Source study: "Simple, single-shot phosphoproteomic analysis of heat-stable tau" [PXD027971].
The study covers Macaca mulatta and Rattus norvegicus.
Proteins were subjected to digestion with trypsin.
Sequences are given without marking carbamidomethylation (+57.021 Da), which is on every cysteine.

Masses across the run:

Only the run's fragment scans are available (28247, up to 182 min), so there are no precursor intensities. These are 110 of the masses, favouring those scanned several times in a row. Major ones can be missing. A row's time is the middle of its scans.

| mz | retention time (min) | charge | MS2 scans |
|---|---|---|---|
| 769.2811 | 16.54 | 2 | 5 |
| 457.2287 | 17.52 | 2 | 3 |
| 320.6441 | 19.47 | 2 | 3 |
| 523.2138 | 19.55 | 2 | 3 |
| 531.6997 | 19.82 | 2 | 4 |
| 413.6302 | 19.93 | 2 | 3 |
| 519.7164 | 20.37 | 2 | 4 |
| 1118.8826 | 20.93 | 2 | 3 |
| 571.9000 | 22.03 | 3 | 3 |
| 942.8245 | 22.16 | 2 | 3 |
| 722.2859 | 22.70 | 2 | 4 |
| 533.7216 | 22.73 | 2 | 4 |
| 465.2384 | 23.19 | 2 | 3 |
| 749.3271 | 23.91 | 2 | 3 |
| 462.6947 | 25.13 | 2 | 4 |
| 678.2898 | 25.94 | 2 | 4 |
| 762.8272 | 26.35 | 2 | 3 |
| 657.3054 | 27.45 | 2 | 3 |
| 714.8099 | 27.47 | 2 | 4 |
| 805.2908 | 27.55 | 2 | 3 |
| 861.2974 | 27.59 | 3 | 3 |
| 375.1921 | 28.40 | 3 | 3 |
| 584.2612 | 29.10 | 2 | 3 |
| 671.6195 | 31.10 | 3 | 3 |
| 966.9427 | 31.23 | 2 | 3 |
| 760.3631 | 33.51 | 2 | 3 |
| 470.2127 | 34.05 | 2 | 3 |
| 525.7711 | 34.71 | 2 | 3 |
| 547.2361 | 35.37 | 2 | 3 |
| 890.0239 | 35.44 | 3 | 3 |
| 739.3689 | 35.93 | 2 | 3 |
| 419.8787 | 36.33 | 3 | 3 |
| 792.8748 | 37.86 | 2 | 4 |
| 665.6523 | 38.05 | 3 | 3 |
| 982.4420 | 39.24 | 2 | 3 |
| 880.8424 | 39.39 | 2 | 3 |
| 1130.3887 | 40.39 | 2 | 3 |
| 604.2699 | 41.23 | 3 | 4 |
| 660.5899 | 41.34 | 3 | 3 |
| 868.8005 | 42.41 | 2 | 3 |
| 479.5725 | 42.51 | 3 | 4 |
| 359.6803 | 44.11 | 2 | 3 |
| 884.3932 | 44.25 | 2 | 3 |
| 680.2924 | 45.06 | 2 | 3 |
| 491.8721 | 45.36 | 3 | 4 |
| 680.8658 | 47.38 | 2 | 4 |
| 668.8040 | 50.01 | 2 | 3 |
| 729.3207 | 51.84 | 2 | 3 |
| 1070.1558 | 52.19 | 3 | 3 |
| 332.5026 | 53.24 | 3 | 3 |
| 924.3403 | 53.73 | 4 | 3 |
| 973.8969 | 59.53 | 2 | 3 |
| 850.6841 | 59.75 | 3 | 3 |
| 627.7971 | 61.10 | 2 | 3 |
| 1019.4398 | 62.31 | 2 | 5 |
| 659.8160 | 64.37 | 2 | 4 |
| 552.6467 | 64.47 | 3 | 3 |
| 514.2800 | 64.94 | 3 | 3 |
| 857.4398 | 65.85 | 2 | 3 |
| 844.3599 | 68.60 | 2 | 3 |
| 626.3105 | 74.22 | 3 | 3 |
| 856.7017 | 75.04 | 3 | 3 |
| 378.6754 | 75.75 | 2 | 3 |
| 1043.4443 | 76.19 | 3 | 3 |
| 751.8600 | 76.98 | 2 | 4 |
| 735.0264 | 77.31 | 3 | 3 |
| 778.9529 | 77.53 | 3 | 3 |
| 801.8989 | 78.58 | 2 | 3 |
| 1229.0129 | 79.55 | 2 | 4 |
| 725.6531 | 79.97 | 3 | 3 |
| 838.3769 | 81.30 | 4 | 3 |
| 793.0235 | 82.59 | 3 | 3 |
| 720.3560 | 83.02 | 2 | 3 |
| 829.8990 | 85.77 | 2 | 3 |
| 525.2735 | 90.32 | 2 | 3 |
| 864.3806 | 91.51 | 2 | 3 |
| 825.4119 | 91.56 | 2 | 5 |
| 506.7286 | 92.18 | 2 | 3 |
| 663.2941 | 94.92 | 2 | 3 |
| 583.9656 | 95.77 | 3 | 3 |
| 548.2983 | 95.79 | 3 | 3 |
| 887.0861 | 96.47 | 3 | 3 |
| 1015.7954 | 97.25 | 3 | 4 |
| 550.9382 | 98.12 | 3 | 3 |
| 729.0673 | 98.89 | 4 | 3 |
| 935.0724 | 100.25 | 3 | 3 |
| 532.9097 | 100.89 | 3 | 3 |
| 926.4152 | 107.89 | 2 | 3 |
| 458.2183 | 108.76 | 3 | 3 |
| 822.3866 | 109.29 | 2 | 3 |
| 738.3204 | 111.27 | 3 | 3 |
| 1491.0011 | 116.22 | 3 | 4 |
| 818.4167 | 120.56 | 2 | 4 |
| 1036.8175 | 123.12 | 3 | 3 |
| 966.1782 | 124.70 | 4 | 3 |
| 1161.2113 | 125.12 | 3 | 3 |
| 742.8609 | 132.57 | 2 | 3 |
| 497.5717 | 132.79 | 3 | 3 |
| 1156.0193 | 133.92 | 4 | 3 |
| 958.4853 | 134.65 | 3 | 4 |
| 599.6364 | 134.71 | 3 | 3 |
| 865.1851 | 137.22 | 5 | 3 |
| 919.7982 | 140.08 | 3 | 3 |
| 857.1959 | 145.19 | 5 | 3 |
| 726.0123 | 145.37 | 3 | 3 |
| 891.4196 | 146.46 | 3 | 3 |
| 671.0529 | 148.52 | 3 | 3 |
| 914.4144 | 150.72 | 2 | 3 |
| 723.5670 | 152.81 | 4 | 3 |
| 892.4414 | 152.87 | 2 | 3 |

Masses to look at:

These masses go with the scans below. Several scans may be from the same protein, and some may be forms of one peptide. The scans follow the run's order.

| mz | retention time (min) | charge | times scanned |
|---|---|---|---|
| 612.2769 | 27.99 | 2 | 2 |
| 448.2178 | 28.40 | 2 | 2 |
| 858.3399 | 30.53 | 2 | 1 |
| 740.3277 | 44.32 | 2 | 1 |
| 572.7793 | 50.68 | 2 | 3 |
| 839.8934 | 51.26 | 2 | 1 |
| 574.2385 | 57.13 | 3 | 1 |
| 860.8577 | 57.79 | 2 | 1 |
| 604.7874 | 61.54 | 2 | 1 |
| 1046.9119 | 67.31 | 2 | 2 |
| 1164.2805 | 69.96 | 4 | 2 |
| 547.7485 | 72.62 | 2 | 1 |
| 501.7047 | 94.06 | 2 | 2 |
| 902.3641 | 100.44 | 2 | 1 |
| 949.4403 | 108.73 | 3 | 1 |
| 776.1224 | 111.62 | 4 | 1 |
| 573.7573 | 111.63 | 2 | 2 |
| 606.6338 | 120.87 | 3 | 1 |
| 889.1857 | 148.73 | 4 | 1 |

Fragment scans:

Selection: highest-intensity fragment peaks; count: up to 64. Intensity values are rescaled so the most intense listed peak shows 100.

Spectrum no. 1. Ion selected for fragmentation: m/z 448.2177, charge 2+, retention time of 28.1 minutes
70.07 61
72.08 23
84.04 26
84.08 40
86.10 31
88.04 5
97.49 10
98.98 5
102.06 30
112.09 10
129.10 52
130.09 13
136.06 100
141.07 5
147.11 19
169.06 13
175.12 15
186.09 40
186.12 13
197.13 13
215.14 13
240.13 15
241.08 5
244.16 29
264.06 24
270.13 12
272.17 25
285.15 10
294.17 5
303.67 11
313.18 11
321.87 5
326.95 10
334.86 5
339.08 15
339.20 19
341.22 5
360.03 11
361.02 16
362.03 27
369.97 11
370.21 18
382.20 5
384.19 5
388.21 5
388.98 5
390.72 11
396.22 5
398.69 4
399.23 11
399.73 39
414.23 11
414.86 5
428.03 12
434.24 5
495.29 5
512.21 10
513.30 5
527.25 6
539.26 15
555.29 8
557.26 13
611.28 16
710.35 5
Best candidate: ANVVTS[Phospho]PK
Confidence: probable, 95%
Also possible: ANVVT[Phospho]SPK (unlikely, 5%)
From: calcium/calmodulin-dependent protein kinase (CAMK2D, F7H4H3)
Peak assignments under the best match:
147.11  y(1)
244.16  y(2)
512.21  y(4)
611.28  y(5)
710.35  y(6)
186.09  b(2)
285.15  b(3)
129.10  y(1)-H2O
130.09  y(1)-NH3
313.18  y(3)-H3PO4
414.23  y(4)-H3PO4
513.30  y(5)-H3PO4
169.06  b(2)-NH3
399.23  parent-H3PO4 2+
70.07  imm. P
72.08  imm. V
84.08  imm. K-NH3

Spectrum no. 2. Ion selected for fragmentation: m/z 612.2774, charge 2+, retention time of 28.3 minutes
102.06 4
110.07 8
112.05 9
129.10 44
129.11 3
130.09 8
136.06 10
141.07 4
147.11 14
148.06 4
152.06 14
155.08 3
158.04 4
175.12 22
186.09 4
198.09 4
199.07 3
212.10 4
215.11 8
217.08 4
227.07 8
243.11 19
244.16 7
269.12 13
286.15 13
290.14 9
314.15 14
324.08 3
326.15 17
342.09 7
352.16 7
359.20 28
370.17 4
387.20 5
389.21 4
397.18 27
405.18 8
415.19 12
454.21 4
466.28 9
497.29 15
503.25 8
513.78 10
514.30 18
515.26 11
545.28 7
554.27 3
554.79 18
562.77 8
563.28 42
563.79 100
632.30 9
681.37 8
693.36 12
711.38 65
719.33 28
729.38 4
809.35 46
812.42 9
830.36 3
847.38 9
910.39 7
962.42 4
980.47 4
Best candidate: AGGGATPVSS[Phospho]PSR
Confidence: likely, 75%
Also possible: AGGGATPVS[Phospho]SPSR (unlikely, 20%)
From: Microtubule crosslinking factor 1 (MTCL1, A0A5F8ABK9)
Peak assignments under the best match:
175.12  y(1)
359.20  y(3)
809.35  y(7)
405.18  y(7) 2+
186.09  b(3)
243.11  b(4)
314.15  b(5)
415.19  b(6)
515.26  y(5)-H3PO4
711.38  y(7)-H3PO4
812.42  y(8)-H3PO4
397.18  b(6)-H2O
215.11  a(4)
286.15  a(5)
387.20  a(6)
563.28  parent-H3PO4 2+
129.11  imm. R

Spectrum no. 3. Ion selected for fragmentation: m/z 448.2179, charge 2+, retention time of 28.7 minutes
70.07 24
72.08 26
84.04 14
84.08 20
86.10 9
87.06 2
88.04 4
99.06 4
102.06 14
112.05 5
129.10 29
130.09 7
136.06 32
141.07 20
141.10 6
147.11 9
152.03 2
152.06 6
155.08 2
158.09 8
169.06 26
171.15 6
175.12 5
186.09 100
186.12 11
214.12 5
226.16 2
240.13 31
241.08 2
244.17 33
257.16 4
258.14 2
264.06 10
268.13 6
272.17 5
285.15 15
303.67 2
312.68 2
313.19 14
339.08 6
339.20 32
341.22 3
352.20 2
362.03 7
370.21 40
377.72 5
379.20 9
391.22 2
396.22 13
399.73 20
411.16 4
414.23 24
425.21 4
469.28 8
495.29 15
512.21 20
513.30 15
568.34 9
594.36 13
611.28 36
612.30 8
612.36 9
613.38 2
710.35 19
Same precursor as scan 1. The peaks in common include that scan's b(2), b(3), y(1), y(2), y(4), y(5) and y(6).
Best candidate: ANVVTS[Phospho]PK
Confidence: confident, 99%
From: calcium/calmodulin-dependent protein kinase (CAMK2D, F7H4H3)
Peak assignments:
147.11  y(1)
244.17  y(2)
411.16  y(3)
512.21  y(4)
611.28  y(5)
710.35  y(6)
186.09  b(2)
285.15  b(3)
129.10  y(1)-H2O
130.09  y(1)-NH3
226.16  y(2)-H2O
313.19  y(3)-H3PO4
414.23  y(4)-H3PO4
513.30  y(5)-H3PO4
612.36  y(6)-H3PO4
169.06  b(2)-NH3
268.13  b(3)-NH3
158.09  a(2)
257.16  a(3)
186.12  int. NV-CO
214.12  int. NV
70.07  imm. P
72.08  imm. V
84.08  imm. K-NH3
87.06  imm. N

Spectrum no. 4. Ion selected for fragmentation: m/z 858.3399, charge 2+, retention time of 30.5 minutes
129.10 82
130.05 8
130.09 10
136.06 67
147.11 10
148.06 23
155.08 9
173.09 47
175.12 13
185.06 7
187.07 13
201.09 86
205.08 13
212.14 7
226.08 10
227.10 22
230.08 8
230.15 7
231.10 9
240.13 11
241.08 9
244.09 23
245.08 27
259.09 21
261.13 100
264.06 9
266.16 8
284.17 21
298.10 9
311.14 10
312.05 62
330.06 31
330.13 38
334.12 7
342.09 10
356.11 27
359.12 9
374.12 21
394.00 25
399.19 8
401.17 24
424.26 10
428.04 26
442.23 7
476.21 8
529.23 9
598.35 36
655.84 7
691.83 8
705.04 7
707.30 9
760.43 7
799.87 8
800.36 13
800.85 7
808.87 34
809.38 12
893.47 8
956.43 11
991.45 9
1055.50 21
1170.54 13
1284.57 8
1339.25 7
Best candidate: AEEAQKT[Phospho]ESVDNEGE
Confidence: likely, 65%
Also possible: AEEAQKTES[Phospho]VDNEGE (unlikely, 30%)
From: High mobility group nucleosome-binding domain-containing protein 3 (EGK_15101, G7MPS5)
Peak assignments under the best match:
148.06  y(1)
205.08  y(2)
334.12  y(3)
201.09  b(2)
330.13  b(3)
401.17  b(4)
529.23  b(5)
130.05  y(1)-H2O
187.07  y(2)-H2O
956.43  b(9)-H3PO4
1055.50  b(10)-H3PO4
1170.54  b(11)-H3PO4
1284.57  b(12)-H3PO4
707.30  b(13)-H3PO4 2+
173.09  a(2)
359.12  int. DNE

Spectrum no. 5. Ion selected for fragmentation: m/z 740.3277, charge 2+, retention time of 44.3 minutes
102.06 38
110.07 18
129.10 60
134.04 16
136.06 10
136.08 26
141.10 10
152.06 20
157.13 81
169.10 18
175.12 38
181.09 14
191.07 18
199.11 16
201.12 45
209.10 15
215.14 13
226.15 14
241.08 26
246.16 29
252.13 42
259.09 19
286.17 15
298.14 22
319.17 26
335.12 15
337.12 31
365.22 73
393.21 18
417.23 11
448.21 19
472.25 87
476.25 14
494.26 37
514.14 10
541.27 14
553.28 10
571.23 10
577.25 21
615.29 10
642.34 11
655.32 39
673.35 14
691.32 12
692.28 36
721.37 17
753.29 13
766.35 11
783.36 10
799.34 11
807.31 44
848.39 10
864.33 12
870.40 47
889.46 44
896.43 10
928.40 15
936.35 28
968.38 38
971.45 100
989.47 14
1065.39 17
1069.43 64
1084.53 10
Best candidate: EPAITSQNS[Phospho]PEAR
Confidence: confident, 99%
From: Transcription elongation factor (TCEA1, H9FZ09)
Peak assignments:
175.12  y(1)
246.16  y(2)
472.25  y(4)
753.29  y(6)
968.38  y(8)
1069.43  y(9)
298.14  b(3)
541.27  y(5)-H3PO4
655.32  y(6)-H3PO4
864.33  y(7)-NH3
870.40  y(8)-H3PO4
971.45  y(9)-H3PO4
1084.53  y(10)-H3PO4
393.21  b(4)-H2O
494.26  b(5)-H2O
102.06  a(1)
199.11  a(2)
286.17  int. AIT

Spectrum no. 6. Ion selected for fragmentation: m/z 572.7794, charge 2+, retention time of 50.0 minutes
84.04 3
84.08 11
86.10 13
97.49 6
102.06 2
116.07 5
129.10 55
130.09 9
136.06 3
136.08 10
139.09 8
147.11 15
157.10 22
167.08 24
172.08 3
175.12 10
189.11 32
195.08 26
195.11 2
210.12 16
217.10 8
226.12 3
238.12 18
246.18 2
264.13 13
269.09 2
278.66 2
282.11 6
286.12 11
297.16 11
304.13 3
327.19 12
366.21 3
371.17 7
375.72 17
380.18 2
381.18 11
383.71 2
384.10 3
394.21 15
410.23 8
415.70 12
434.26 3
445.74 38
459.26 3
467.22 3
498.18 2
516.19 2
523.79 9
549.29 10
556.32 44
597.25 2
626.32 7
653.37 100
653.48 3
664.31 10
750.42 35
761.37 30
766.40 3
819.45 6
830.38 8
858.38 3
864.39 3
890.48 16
Best candidate: GVAS[Phospho]PPPGGAVR
Confidence: confident, 99%
From: Proline-rich transmembrane protein 3 (PRRT3, F7HJU3)
Peak assignments:
175.12  y(1)
459.26  y(5)
556.32  y(6)
278.66  y(6) 2+
653.37  y(7)
327.19  y(7) 2+
750.42  y(8)
375.72  y(8) 2+
157.10  b(2)
819.45  y(9)-H3PO4
410.23  y(9)-H3PO4 2+
890.48  y(10)-H3PO4
445.74  y(10)-H3PO4 2+
139.09  b(2)-H2O
210.12  b(3)-H2O
297.16  b(4)-H3PO4
394.21  b(5)-H3PO4
129.10  a(2)
523.79  parent-H3PO4 2+
195.11  int. PP

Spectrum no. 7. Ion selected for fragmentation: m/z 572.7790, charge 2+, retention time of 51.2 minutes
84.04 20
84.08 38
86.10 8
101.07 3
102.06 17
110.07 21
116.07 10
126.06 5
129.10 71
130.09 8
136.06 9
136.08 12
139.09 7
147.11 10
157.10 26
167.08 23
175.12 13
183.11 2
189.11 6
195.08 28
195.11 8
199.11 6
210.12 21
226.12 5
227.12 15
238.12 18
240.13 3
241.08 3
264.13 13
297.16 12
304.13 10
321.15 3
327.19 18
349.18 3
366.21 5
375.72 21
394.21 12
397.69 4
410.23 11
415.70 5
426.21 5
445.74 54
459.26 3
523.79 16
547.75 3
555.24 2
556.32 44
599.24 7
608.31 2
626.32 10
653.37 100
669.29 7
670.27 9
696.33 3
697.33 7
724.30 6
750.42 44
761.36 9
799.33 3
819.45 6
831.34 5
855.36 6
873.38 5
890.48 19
The same precursor as scan 6. Shared peaks include scan 6's b(2), y(1), y(5), y(6), y(7), y(7) 2+, y(8) and y(8) 2+.
Best candidate: GVAS[Phospho]PPPGGAVR
Confidence: confident, 99%
From: Proline-rich transmembrane protein 3 (PRRT3, F7HJU3)
Peak assignments:
175.12  y(1)
459.26  y(5)
556.32  y(6)
653.37  y(7)
327.19  y(7) 2+
750.42  y(8)
375.72  y(8) 2+
157.10  b(2)
819.45  y(9)-H3PO4
410.23  y(9)-H3PO4 2+
890.48  y(10)-H3PO4
445.74  y(10)-H3PO4 2+
139.09  b(2)-H2O
210.12  b(3)-H2O
297.16  b(4)-H3PO4
394.21  b(5)-H3PO4
129.10  a(2)
523.79  parent-H3PO4 2+
195.11  int. PP
349.18  int. PPPG

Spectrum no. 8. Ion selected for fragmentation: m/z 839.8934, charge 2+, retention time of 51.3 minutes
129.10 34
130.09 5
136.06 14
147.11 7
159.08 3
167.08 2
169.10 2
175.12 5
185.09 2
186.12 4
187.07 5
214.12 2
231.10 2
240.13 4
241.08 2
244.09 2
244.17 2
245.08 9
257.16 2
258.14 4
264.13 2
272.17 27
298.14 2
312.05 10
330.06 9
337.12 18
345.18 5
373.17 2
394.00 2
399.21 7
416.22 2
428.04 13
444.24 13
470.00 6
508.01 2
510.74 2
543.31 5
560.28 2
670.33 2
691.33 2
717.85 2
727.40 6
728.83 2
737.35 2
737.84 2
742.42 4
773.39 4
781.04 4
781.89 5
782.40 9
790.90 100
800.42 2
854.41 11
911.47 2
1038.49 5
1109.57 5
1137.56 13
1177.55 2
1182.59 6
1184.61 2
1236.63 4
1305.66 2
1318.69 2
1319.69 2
Best candidate: AGGGRPSSPSPSVVS[Phospho]EK
Confidence: confident, 99%
From: Calcium-dependent secretion activator 1 (Cadps, Q62717, Rattus norvegicus)
Peak assignments:
147.11  y(1)
399.21  b(5)
670.33  b(8)
854.41  b(10)
1038.49  b(12)
1137.56  b(13)
1236.63  b(14)
129.10  y(1)-H2O
130.09  y(1)-NH3
258.14  y(2)-H2O
345.18  y(3)-H3PO4
444.24  y(4)-H3PO4
727.40  y(7)-H3PO4
911.47  y(9)-H3PO4
1182.59  y(12)-H3PO4
510.74  b(12)-H2O 2+
560.28  b(13)-H2O 2+
1305.66  b(15)-H3PO4
717.85  b(16)-H3PO4 2+
1109.57  a(13)
790.90  parent-H3PO4 2+
167.08  int. PS-H2O
185.09  int. PS

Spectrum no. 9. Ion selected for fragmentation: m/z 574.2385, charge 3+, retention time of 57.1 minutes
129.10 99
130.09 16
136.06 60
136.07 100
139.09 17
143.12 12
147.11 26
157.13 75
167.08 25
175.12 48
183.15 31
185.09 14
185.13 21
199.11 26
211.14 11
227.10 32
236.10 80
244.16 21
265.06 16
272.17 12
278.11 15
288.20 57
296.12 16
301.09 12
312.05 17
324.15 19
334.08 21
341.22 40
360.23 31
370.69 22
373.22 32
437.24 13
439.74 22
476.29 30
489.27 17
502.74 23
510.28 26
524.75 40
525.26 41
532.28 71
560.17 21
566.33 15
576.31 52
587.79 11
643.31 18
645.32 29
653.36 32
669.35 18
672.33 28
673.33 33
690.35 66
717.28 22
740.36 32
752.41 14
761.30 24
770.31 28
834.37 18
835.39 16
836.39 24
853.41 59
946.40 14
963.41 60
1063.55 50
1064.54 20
Best candidate: S[Phospho]PS[Phospho]PEPIYNSEGKR
Confidence: confident, 99%
From: Splicing factor 1 (SF1, H9EPF7)
Peak assignments:
175.12  y(1)
360.23  y(3)
489.27  y(4)
576.31  y(5)
690.35  y(6)
853.41  y(7)
1063.55  y(9)
532.28  y(9) 2+
645.32  y(11) 2+
265.06  b(2)
673.33  y(6)-NH3
836.39  y(7)-NH3
587.79  y(10)-H2O 2+
167.08  b(2)-H3PO4
334.08  b(3)-H3PO4
560.17  b(5)-H3PO4
770.31  b(7)-H3PO4
324.15  int. PEP
437.24  int. PEPI
136.07  imm. Y

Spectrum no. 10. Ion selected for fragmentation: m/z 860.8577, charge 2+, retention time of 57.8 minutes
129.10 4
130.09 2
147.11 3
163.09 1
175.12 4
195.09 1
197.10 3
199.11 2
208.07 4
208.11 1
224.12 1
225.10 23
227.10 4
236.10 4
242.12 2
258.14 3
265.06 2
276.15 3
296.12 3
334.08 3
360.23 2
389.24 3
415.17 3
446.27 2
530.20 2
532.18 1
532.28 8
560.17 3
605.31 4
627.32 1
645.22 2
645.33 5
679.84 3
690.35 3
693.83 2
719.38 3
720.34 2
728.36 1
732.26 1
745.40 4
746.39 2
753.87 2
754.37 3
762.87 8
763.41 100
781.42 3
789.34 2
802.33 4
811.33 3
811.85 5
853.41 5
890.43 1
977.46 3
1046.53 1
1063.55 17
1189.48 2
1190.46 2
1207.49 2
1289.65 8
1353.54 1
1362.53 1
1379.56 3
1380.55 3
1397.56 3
The same neutral mass as scan 9, in a different charge state. Shared peaks include scan 9's b(2), y(1), y(3), y(6), y(7), y(9), y(9) 2+ and y(11) 2+.
Best candidate: S[Phospho]PS[Phospho]PEPIYNSEGKR
Confidence: probable, 90%
From: Splicing factor 1 (SF1, H9EPF7)
Peak assignments:
175.12  y(1)
360.23  y(3)
690.35  y(6)
853.41  y(7)
1063.55  y(9)
532.28  y(9) 2+
1289.65  y(11)
645.33  y(11) 2+
265.06  b(2)
1046.53  y(9)-NH3
679.84  y(12)-H3PO4 2+
728.36  y(13)-H3PO4 2+
334.08  b(3)-H3PO4
560.17  b(5)-H3PO4

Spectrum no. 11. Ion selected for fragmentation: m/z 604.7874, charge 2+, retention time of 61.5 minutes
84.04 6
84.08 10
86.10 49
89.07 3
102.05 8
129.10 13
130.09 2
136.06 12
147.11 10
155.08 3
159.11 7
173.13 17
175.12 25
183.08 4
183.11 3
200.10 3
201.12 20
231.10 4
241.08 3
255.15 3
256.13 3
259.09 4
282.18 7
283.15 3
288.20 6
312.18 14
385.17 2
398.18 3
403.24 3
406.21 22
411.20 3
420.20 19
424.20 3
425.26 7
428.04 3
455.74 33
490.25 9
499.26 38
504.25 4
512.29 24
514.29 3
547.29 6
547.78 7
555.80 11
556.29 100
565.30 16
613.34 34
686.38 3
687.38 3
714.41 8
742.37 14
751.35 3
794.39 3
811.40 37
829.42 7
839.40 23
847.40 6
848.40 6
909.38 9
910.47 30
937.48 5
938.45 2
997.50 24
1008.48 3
Best candidate: LSVS[Phospho]ETSLHR
Confidence: confident, 99%
From: Early endosome antigen 1 (EEA1, A0A5F7ZEM7)
Peak assignments:
175.12  y(1)
312.18  y(2)
425.26  y(3)
512.29  y(4)
613.34  y(5)
742.37  y(6)
909.38  y(7)
201.12  b(2)
811.40  y(7)-H3PO4
406.21  y(7)-H3PO4 2+
910.47  y(8)-H3PO4
455.74  y(8)-H3PO4 2+
997.50  y(9)-H3PO4
499.26  y(9)-H3PO4 2+
183.11  b(2)-H2O
282.18  b(3)-H2O
173.13  a(2)
555.80  parent-H3PO4 2+
231.10  int. ET
84.04  imm. E-H2O
86.10  imm. L/I
102.05  imm. E

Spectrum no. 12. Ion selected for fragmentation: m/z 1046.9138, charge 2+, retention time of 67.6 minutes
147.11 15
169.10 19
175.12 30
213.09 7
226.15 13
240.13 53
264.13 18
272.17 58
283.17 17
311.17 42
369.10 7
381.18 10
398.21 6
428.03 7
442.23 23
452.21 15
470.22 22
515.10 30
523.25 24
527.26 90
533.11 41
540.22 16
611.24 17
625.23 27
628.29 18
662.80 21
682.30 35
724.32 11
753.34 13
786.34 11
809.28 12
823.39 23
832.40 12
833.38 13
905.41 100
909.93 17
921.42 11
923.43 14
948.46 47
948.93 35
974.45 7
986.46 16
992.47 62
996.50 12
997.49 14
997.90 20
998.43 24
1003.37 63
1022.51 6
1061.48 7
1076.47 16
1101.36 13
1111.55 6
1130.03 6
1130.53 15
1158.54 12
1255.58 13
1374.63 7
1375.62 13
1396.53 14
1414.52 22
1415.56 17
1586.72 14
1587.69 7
Best candidate: APAAPDPASVDPPS[Phospho]DPS[Phospho]ADR
Confidence: probable, 90%
From: APC membrane recruitment protein 2 (FAM123A, H9FFK7)
Peak assignments:
175.12  y(1)
625.23  y(5)
1101.36  y(9)
169.10  b(2)
240.13  b(3)
311.17  b(4)
523.25  b(6)
992.47  b(11)
527.26  y(5)-H3PO4
809.28  y(7)-H3PO4
974.45  b(11)-H2O
1255.58  b(14)-H3PO4
283.17  a(4)
452.21  int. PAAPD
470.22  int. PASVD

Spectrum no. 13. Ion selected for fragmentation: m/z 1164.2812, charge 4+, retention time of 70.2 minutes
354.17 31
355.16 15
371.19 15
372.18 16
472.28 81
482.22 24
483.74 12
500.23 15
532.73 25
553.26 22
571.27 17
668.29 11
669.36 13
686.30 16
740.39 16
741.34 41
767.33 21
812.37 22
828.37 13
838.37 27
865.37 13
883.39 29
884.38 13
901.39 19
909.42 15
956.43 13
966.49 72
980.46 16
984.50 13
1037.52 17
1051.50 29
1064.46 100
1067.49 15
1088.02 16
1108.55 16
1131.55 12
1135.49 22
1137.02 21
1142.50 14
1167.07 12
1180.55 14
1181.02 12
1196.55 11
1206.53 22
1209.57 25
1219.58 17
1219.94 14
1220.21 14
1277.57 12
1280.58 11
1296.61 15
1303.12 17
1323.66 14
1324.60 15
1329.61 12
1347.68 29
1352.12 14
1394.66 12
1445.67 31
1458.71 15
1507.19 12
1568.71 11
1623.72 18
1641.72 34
Best candidate: no reliable match

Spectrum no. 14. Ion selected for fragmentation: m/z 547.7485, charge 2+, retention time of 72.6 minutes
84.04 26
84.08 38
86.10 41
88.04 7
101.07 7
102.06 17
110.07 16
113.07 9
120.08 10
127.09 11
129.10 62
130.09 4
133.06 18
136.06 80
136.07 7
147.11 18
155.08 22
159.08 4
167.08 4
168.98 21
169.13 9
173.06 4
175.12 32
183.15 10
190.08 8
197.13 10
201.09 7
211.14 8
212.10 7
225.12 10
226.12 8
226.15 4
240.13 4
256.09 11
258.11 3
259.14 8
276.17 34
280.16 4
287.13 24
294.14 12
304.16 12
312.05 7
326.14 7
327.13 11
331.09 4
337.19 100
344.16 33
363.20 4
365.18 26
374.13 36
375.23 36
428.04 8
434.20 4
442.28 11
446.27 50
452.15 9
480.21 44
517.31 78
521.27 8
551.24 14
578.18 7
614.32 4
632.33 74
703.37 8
Best candidate: [Gln->pyro-Glu]-QLS[Phospho]ADAAVTR
Confidence: confident, 99%
From: Extracellular leucine rich repeat and fibronectin type III domain containing 2 (ELFN2, F6QTS4)
Peak assignments:
175.12  y(1)
276.17  y(2)
375.23  y(3)
446.27  y(4)
517.31  y(5)
632.33  y(6)
703.37  y(7)
225.12  b(2)
578.18  b(5)
259.14  y(2)-NH3
614.32  y(6)-H2O
294.14  b(3)-H3PO4
365.18  b(4)-H3PO4
480.21  b(5)-H3PO4
551.24  b(6)-H3PO4
84.04  a(1)
197.13  a(2)
258.11  int. ADA
86.10  imm. L/I
88.04  imm. D
101.07  imm. Q

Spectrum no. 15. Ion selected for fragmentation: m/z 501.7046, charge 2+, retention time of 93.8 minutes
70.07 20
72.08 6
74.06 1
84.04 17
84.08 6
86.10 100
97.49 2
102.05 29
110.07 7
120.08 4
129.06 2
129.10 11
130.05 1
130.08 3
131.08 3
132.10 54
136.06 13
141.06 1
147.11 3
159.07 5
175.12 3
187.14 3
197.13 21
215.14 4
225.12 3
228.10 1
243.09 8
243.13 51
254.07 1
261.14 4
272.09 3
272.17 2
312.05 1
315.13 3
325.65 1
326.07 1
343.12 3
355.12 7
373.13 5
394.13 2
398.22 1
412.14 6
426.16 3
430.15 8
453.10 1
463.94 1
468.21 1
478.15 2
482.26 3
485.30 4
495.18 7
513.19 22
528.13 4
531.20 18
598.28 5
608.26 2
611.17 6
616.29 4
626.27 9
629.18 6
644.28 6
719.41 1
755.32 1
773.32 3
Best candidate: SAS[Phospho]SDTIEL
Confidence: likely, 80%
Also possible: SASS[Phospho]DTIEL (unlikely, 10%); S[Phospho]ASSDTIEL (unlikely, 10%)
From: Proline-rich transmembrane protein 3 (PRRT3, F7HJU3)
Peak assignments under the best match:
132.10  y(1)
261.14  y(2)
159.07  b(2)
326.07  b(3)
528.13  b(5)
629.18  b(6)
243.13  y(2)-H2O
141.06  b(2)-H2O
228.10  b(3)-H3PO4
315.13  b(4)-H3PO4
430.15  b(5)-H3PO4
531.20  b(6)-H3PO4
611.17  b(6)-H2O
644.28  b(7)-H3PO4
773.32  b(8)-H3PO4
131.08  a(2)
187.14  int. TI-CO
197.13  int. TI-H2O
215.14  int. TI
74.06  imm. T
84.04  imm. E-H2O
86.10  imm. L/I
102.05  imm. E

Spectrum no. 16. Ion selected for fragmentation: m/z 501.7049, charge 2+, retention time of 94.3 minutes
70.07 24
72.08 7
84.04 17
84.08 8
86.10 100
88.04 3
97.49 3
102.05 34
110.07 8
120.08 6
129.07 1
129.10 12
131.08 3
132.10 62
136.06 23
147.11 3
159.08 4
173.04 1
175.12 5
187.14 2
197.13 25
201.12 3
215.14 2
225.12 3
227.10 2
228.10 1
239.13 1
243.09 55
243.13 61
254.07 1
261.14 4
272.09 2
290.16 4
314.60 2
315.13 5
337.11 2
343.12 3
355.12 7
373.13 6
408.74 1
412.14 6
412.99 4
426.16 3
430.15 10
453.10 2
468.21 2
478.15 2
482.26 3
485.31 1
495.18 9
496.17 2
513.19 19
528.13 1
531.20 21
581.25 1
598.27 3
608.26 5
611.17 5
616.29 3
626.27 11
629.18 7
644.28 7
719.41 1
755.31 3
Best candidate: SAS[Phospho]SDTIEL
Confidence: possible, 60%
Also possible: SASS[Phospho]DTIEL (unlikely, 35%)
From: Proline-rich transmembrane protein 3 (PRRT3, F7HJU3)
Peak assignments under the best match:
132.10  y(1)
261.14  y(2)
159.08  b(2)
528.13  b(5)
629.18  b(6)
243.13  y(2)-H2O
228.10  b(3)-H3PO4
315.13  b(4)-H3PO4
430.15  b(5)-H3PO4
531.20  b(6)-H3PO4
611.17  b(6)-H2O
644.28  b(7)-H3PO4
131.08  a(2)
187.14  int. TI-CO
197.13  int. TI-H2O
215.14  int. TI
84.04  imm. E-H2O
86.10  imm. L/I
88.04  imm. D
102.05  imm. E

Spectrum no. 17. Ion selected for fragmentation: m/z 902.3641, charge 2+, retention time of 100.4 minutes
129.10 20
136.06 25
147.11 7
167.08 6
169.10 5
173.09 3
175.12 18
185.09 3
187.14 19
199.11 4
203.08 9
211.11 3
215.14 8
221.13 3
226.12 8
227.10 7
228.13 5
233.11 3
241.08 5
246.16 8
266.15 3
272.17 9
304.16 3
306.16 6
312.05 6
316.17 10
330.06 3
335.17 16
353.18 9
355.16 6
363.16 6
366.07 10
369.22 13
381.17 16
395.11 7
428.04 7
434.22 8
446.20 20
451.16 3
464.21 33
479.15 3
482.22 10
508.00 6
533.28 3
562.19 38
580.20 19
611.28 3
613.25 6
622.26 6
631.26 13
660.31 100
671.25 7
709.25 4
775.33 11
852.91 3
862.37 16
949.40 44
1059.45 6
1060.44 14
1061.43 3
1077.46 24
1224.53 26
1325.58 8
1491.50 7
Best candidate: [Gln->pyro-Glu]-QSS[Phospho]LTFQSSDPEQMR
Confidence: likely, 65%
Also possible: [Gln->pyro-Glu]-QS[Phospho]SLTFQSSDPEQMR (unlikely, 35%)
From: Cordon-bleu WH2 repeat protein like 1 (COBLL1, F6XAJ6)
Peak assignments under the best match:
175.12  y(1)
306.16  y(2)
434.22  y(3)
660.31  y(5)
775.33  y(6)
862.37  y(7)
949.40  y(8)
1077.46  y(9)
1224.53  y(10)
1325.58  y(11)
366.07  b(3)
479.15  b(4)
580.20  b(5)
1059.45  y(9)-H2O
1060.44  y(9)-NH3
381.17  b(4)-H3PO4
482.22  b(5)-H3PO4
562.19  b(5)-H2O
709.25  b(6)-H2O
451.16  a(4)
187.14  int. LT-CO
199.11  int. PE-CO
215.14  int. LT
227.10  int. PE
355.16  int. PEQ
363.16  int. FQS
464.21  int. TFQS

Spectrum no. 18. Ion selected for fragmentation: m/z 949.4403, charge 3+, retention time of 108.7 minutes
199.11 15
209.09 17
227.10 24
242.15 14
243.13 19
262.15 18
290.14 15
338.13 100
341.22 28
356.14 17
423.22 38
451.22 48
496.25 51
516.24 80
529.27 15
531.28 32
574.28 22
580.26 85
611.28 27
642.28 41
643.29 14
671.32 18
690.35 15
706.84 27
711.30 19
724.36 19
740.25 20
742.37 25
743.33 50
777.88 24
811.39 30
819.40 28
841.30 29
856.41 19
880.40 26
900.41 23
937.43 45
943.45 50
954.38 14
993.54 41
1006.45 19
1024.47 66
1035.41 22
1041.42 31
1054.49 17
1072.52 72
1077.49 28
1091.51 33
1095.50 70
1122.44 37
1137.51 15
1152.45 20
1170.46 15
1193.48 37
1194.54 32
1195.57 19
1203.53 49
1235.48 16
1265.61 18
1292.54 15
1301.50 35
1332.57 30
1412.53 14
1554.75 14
Best candidate: GPVPQHVVEEPDGAAAVASGS[Phospho]SLDSFSR
Confidence: probable, 85%
Also possible: GPVPQHVVEEPDGAAAVASGSS[Phospho]LDSFSR (unlikely, 5%)
From: Proline-rich transmembrane protein 3 (PRRT3, F7HJU3)
Peak assignments under the best match:
262.15  y(2)
496.25  y(4)
611.28  y(5)
724.36  y(6)
811.39  y(7)
1035.41  y(9)
1122.44  y(10)
1193.48  y(11)
1292.54  y(12)
671.32  b(13) 2+
706.84  b(14) 2+
742.37  b(15) 2+
1554.75  b(16)
777.88  b(16) 2+
937.43  y(9)-H3PO4
1024.47  y(10)-H3PO4
1095.50  y(11)-H3PO4
1265.61  y(13)-H3PO4
242.15  int. AAV
338.13  int. EEP-H2O
356.14  int. EEP

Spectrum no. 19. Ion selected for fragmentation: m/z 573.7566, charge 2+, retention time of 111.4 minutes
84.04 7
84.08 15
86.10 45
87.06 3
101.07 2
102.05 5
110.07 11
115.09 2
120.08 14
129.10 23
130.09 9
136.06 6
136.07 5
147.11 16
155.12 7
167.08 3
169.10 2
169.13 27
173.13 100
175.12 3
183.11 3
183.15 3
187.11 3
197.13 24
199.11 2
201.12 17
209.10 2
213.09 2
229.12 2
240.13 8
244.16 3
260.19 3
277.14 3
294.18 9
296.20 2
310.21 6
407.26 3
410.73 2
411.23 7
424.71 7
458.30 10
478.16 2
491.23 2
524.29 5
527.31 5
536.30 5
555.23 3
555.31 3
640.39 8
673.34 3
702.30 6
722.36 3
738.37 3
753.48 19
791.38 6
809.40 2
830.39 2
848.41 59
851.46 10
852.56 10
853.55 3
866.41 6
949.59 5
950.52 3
Best candidate: SLGS[Phospho]ADELFK
Confidence: probable, 90%
Also possible: S[Phospho]LGSADELFK (unlikely, 10%)
From: Early endosome antigen 1 (EEA1, A0A5F7ZEM7)
Peak assignments under the best match:
147.11  y(1)
294.18  y(2)
407.26  y(3)
536.30  y(4)
722.36  y(6)
201.12  b(2)
129.10  y(1)-H2O
130.09  y(1)-NH3
791.38  y(7)-H3PO4
848.41  y(8)-H3PO4
424.71  y(8)-H3PO4 2+
183.11  b(2)-H2O
240.13  b(3)-H2O
173.13  a(2)
84.04  imm. E-H2O
84.08  imm. K-NH3
86.10  imm. L/I
102.05  imm. E
120.08  imm. F

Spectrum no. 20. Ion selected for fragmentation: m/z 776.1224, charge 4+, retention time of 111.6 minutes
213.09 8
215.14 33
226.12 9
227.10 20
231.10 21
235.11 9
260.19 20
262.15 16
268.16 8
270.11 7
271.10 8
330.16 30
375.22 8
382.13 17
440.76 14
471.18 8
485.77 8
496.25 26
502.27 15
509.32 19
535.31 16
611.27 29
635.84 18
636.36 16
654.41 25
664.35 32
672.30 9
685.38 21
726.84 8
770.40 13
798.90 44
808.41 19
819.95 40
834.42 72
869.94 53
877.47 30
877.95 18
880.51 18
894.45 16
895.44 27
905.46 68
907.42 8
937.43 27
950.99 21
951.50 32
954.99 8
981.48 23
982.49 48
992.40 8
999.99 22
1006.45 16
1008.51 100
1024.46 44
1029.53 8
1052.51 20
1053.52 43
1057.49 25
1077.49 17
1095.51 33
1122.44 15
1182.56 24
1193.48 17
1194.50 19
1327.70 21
Against scan 18, the neutral mass is about 255.16 Da heavier. Recurring here: scan 18's y(2), y(4), y(5), y(10) and y(11). Moved by the same mass, divided by the ion's charge: that scan's b(13) 2+ to 798.90 (b(15) 2+ here), b(14) 2+ to 834.42 (b(16) 2+ here), b(15) 2+ to 869.94 (b(17) 2+ here), b(16) 2+ to 905.46 (b(18) 2+ here).
Best candidate: VRGPVPQHVVEEPDGAAAVASGSS[Phospho]LDSFSR
Confidence: possible, 55%
Also possible: VRGPVPQHVVEEPDGAAAVASGS[Phospho]SLDSFSR (unlikely, 35%)
From: Proline-rich transmembrane protein 3 (PRRT3, F7HJU3)
Peak assignments under the best match:
262.15  y(2)
496.25  y(4)
611.27  y(5)
1122.44  y(10)
1193.48  y(11)
509.32  b(5)
485.77  b(9) 2+
1327.70  b(12)
664.35  b(12) 2+
798.90  b(15) 2+
834.42  b(16) 2+
869.94  b(17) 2+
905.46  b(18) 2+
954.99  b(19) 2+
937.43  y(9)-H3PO4
1024.46  y(10)-H3PO4
1095.51  y(11)-H3PO4
1053.52  b(22)-H2O 2+
270.11  int. PDG

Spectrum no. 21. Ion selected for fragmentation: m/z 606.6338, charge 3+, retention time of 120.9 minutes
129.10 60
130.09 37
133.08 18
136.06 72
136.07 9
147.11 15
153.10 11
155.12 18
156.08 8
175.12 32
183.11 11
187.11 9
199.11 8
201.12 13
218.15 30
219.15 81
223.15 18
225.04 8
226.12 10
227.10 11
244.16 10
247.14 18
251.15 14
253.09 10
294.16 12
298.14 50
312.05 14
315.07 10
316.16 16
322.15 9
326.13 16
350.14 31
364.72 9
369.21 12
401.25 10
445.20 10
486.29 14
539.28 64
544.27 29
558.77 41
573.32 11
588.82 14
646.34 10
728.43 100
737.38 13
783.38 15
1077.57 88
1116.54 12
Best candidate: VFS[Phospho]LDVPDHPAATGLAK
Confidence: confident, 99%
From: Extracellular leucine rich repeat and fibronectin type III domain containing 2 (ELFN2, F6QTS4)
Peak assignments:
147.11  y(1)
218.15  y(2)
728.43  y(8)
364.72  y(8) 2+
1077.57  y(11)
539.28  y(11) 2+
588.82  y(12) 2+
646.34  y(13) 2+
247.14  b(2)
129.10  y(1)-H2O
130.09  y(1)-NH3
201.12  y(2)-NH3
737.38  y(15)-H3PO4 2+
316.16  b(3)-H3PO4
544.27  b(5)-H3PO4
219.15  a(2)
253.09  int. DH
315.07  int. FS[Phospho]
350.14  int. PDH

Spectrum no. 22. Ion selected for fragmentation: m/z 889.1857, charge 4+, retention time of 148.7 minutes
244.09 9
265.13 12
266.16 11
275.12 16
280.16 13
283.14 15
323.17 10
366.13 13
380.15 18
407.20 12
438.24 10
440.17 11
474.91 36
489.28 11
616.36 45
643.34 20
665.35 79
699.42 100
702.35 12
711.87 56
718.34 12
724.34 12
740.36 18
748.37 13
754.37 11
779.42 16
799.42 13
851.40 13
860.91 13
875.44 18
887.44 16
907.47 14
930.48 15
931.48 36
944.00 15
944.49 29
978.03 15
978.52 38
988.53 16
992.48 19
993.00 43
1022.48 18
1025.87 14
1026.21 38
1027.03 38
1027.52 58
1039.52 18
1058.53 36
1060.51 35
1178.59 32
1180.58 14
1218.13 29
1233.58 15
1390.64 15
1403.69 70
Best candidate: GPQGGPGLSRN[Deamidated]GVGPAPS[Phospho]LSELDLRPPS[Phospho]PINLSR
Confidence: probable, 90%
From: Proline-rich transmembrane protein 3 (PRRT3, F7HJU3)
Peak assignments:
489.28  y(4)
699.42  y(6)
1060.51  y(9)
665.35  y(11) 2+
779.42  y(13) 2+
887.44  y(15) 2+
944.00  y(16) 2+
283.14  b(3)
907.47  b(10)
1022.48  b(11)
1178.59  b(13)
1403.69  b(16)
702.35  b(16) 2+
616.36  y(11)-H3PO4 2+
1027.03  y(18)-H3PO4 2+
265.13  b(3)-H2O
380.15  b(5)-NH3
323.17  int. GPAP
1027.52  y(18)-H3PO4 2+ 13C

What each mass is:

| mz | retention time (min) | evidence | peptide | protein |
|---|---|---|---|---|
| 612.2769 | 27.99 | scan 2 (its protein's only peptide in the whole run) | AGGGATPVSS[Phospho]PSR (site uncertain) | MTCL1 (rests on one peptide) |
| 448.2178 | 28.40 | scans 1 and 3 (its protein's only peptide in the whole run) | ANVVTS[Phospho]PK | CAMK2D (rests on one peptide) |
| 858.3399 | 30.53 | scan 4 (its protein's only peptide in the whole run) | AEEAQKT[Phospho]ESVDNEGE (site uncertain) | High mobility group nucleosome-binding domain-containing protein 3 (G7MPS5) (rests on one peptide) |
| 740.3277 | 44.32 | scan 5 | EPAITSQNS[Phospho]PEAR | TCEA1 |
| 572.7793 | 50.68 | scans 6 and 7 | GVAS[Phospho]PPPGGAVR | PRRT3 |
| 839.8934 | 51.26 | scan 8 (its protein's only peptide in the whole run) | AGGGRPSSPSPSVVS[Phospho]EK | Cadps (rests on one peptide) |
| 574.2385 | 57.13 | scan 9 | S[Phospho]PS[Phospho]PEPIYNSEGKR | SF1 |
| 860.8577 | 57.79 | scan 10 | S[Phospho]PS[Phospho]PEPIYNSEGKR | SF1 |
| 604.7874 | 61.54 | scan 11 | LSVS[Phospho]ETSLHR | EEA1 |
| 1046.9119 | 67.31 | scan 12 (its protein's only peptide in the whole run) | APAAPDPASVDPPS[Phospho]DPS[Phospho]ADR | FAM123A (rests on one peptide) |
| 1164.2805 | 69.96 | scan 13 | unlabelled | - |
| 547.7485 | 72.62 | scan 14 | [Gln->pyro-Glu]-QLS[Phospho]ADAAVTR | ELFN2 |
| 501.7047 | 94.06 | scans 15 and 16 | SAS[Phospho]SDTIEL (site uncertain) | PRRT3 |
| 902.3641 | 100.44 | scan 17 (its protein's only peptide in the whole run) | [Gln->pyro-Glu]-QSS[Phospho]LTFQSSDPEQMR (site uncertain) | COBLL1 (rests on one peptide) |
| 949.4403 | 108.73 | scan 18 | GPVPQHVVEEPDGAAAVASGS[Phospho]SLDSFSR (site uncertain) | PRRT3 |
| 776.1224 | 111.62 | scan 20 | VRGPVPQHVVEEPDGAAAVASGSS[Phospho]LDSFSR (site uncertain) | PRRT3 |
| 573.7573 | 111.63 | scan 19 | SLGS[Phospho]ADELFK (site uncertain) | EEA1 |
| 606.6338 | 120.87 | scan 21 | VFS[Phospho]LDVPDHPAATGLAK | ELFN2 |
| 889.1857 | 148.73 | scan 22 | GPQGGPGLSRN[Deamidated]GVGPAPS[Phospho]LSELDLRPPS[Phospho]PINLSR | PRRT3 |

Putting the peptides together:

- Scans 6, 7, 15, 16, 18, 20 and 22: 5 peptides of Proline-rich transmembrane protein 3 (PRRT3, F7HJU3). These scans cover residues 782-815, 839-850, 881-910 and 974-982 of its 982 residues.
- Scans 11 and 19: 2 peptides of Early endosome antigen 1 (EEA1, A0A5F7ZEM7). These scans cover residues 91-100 and 395-404 of its 1453 residues.
- Scans 14 and 21: 2 peptides of Extracellular leucine rich repeat and fibronectin type III domain containing 2 (ELFN2, F6QTS4). These scans cover residues 617-626 and 642-658 of its 820 residues.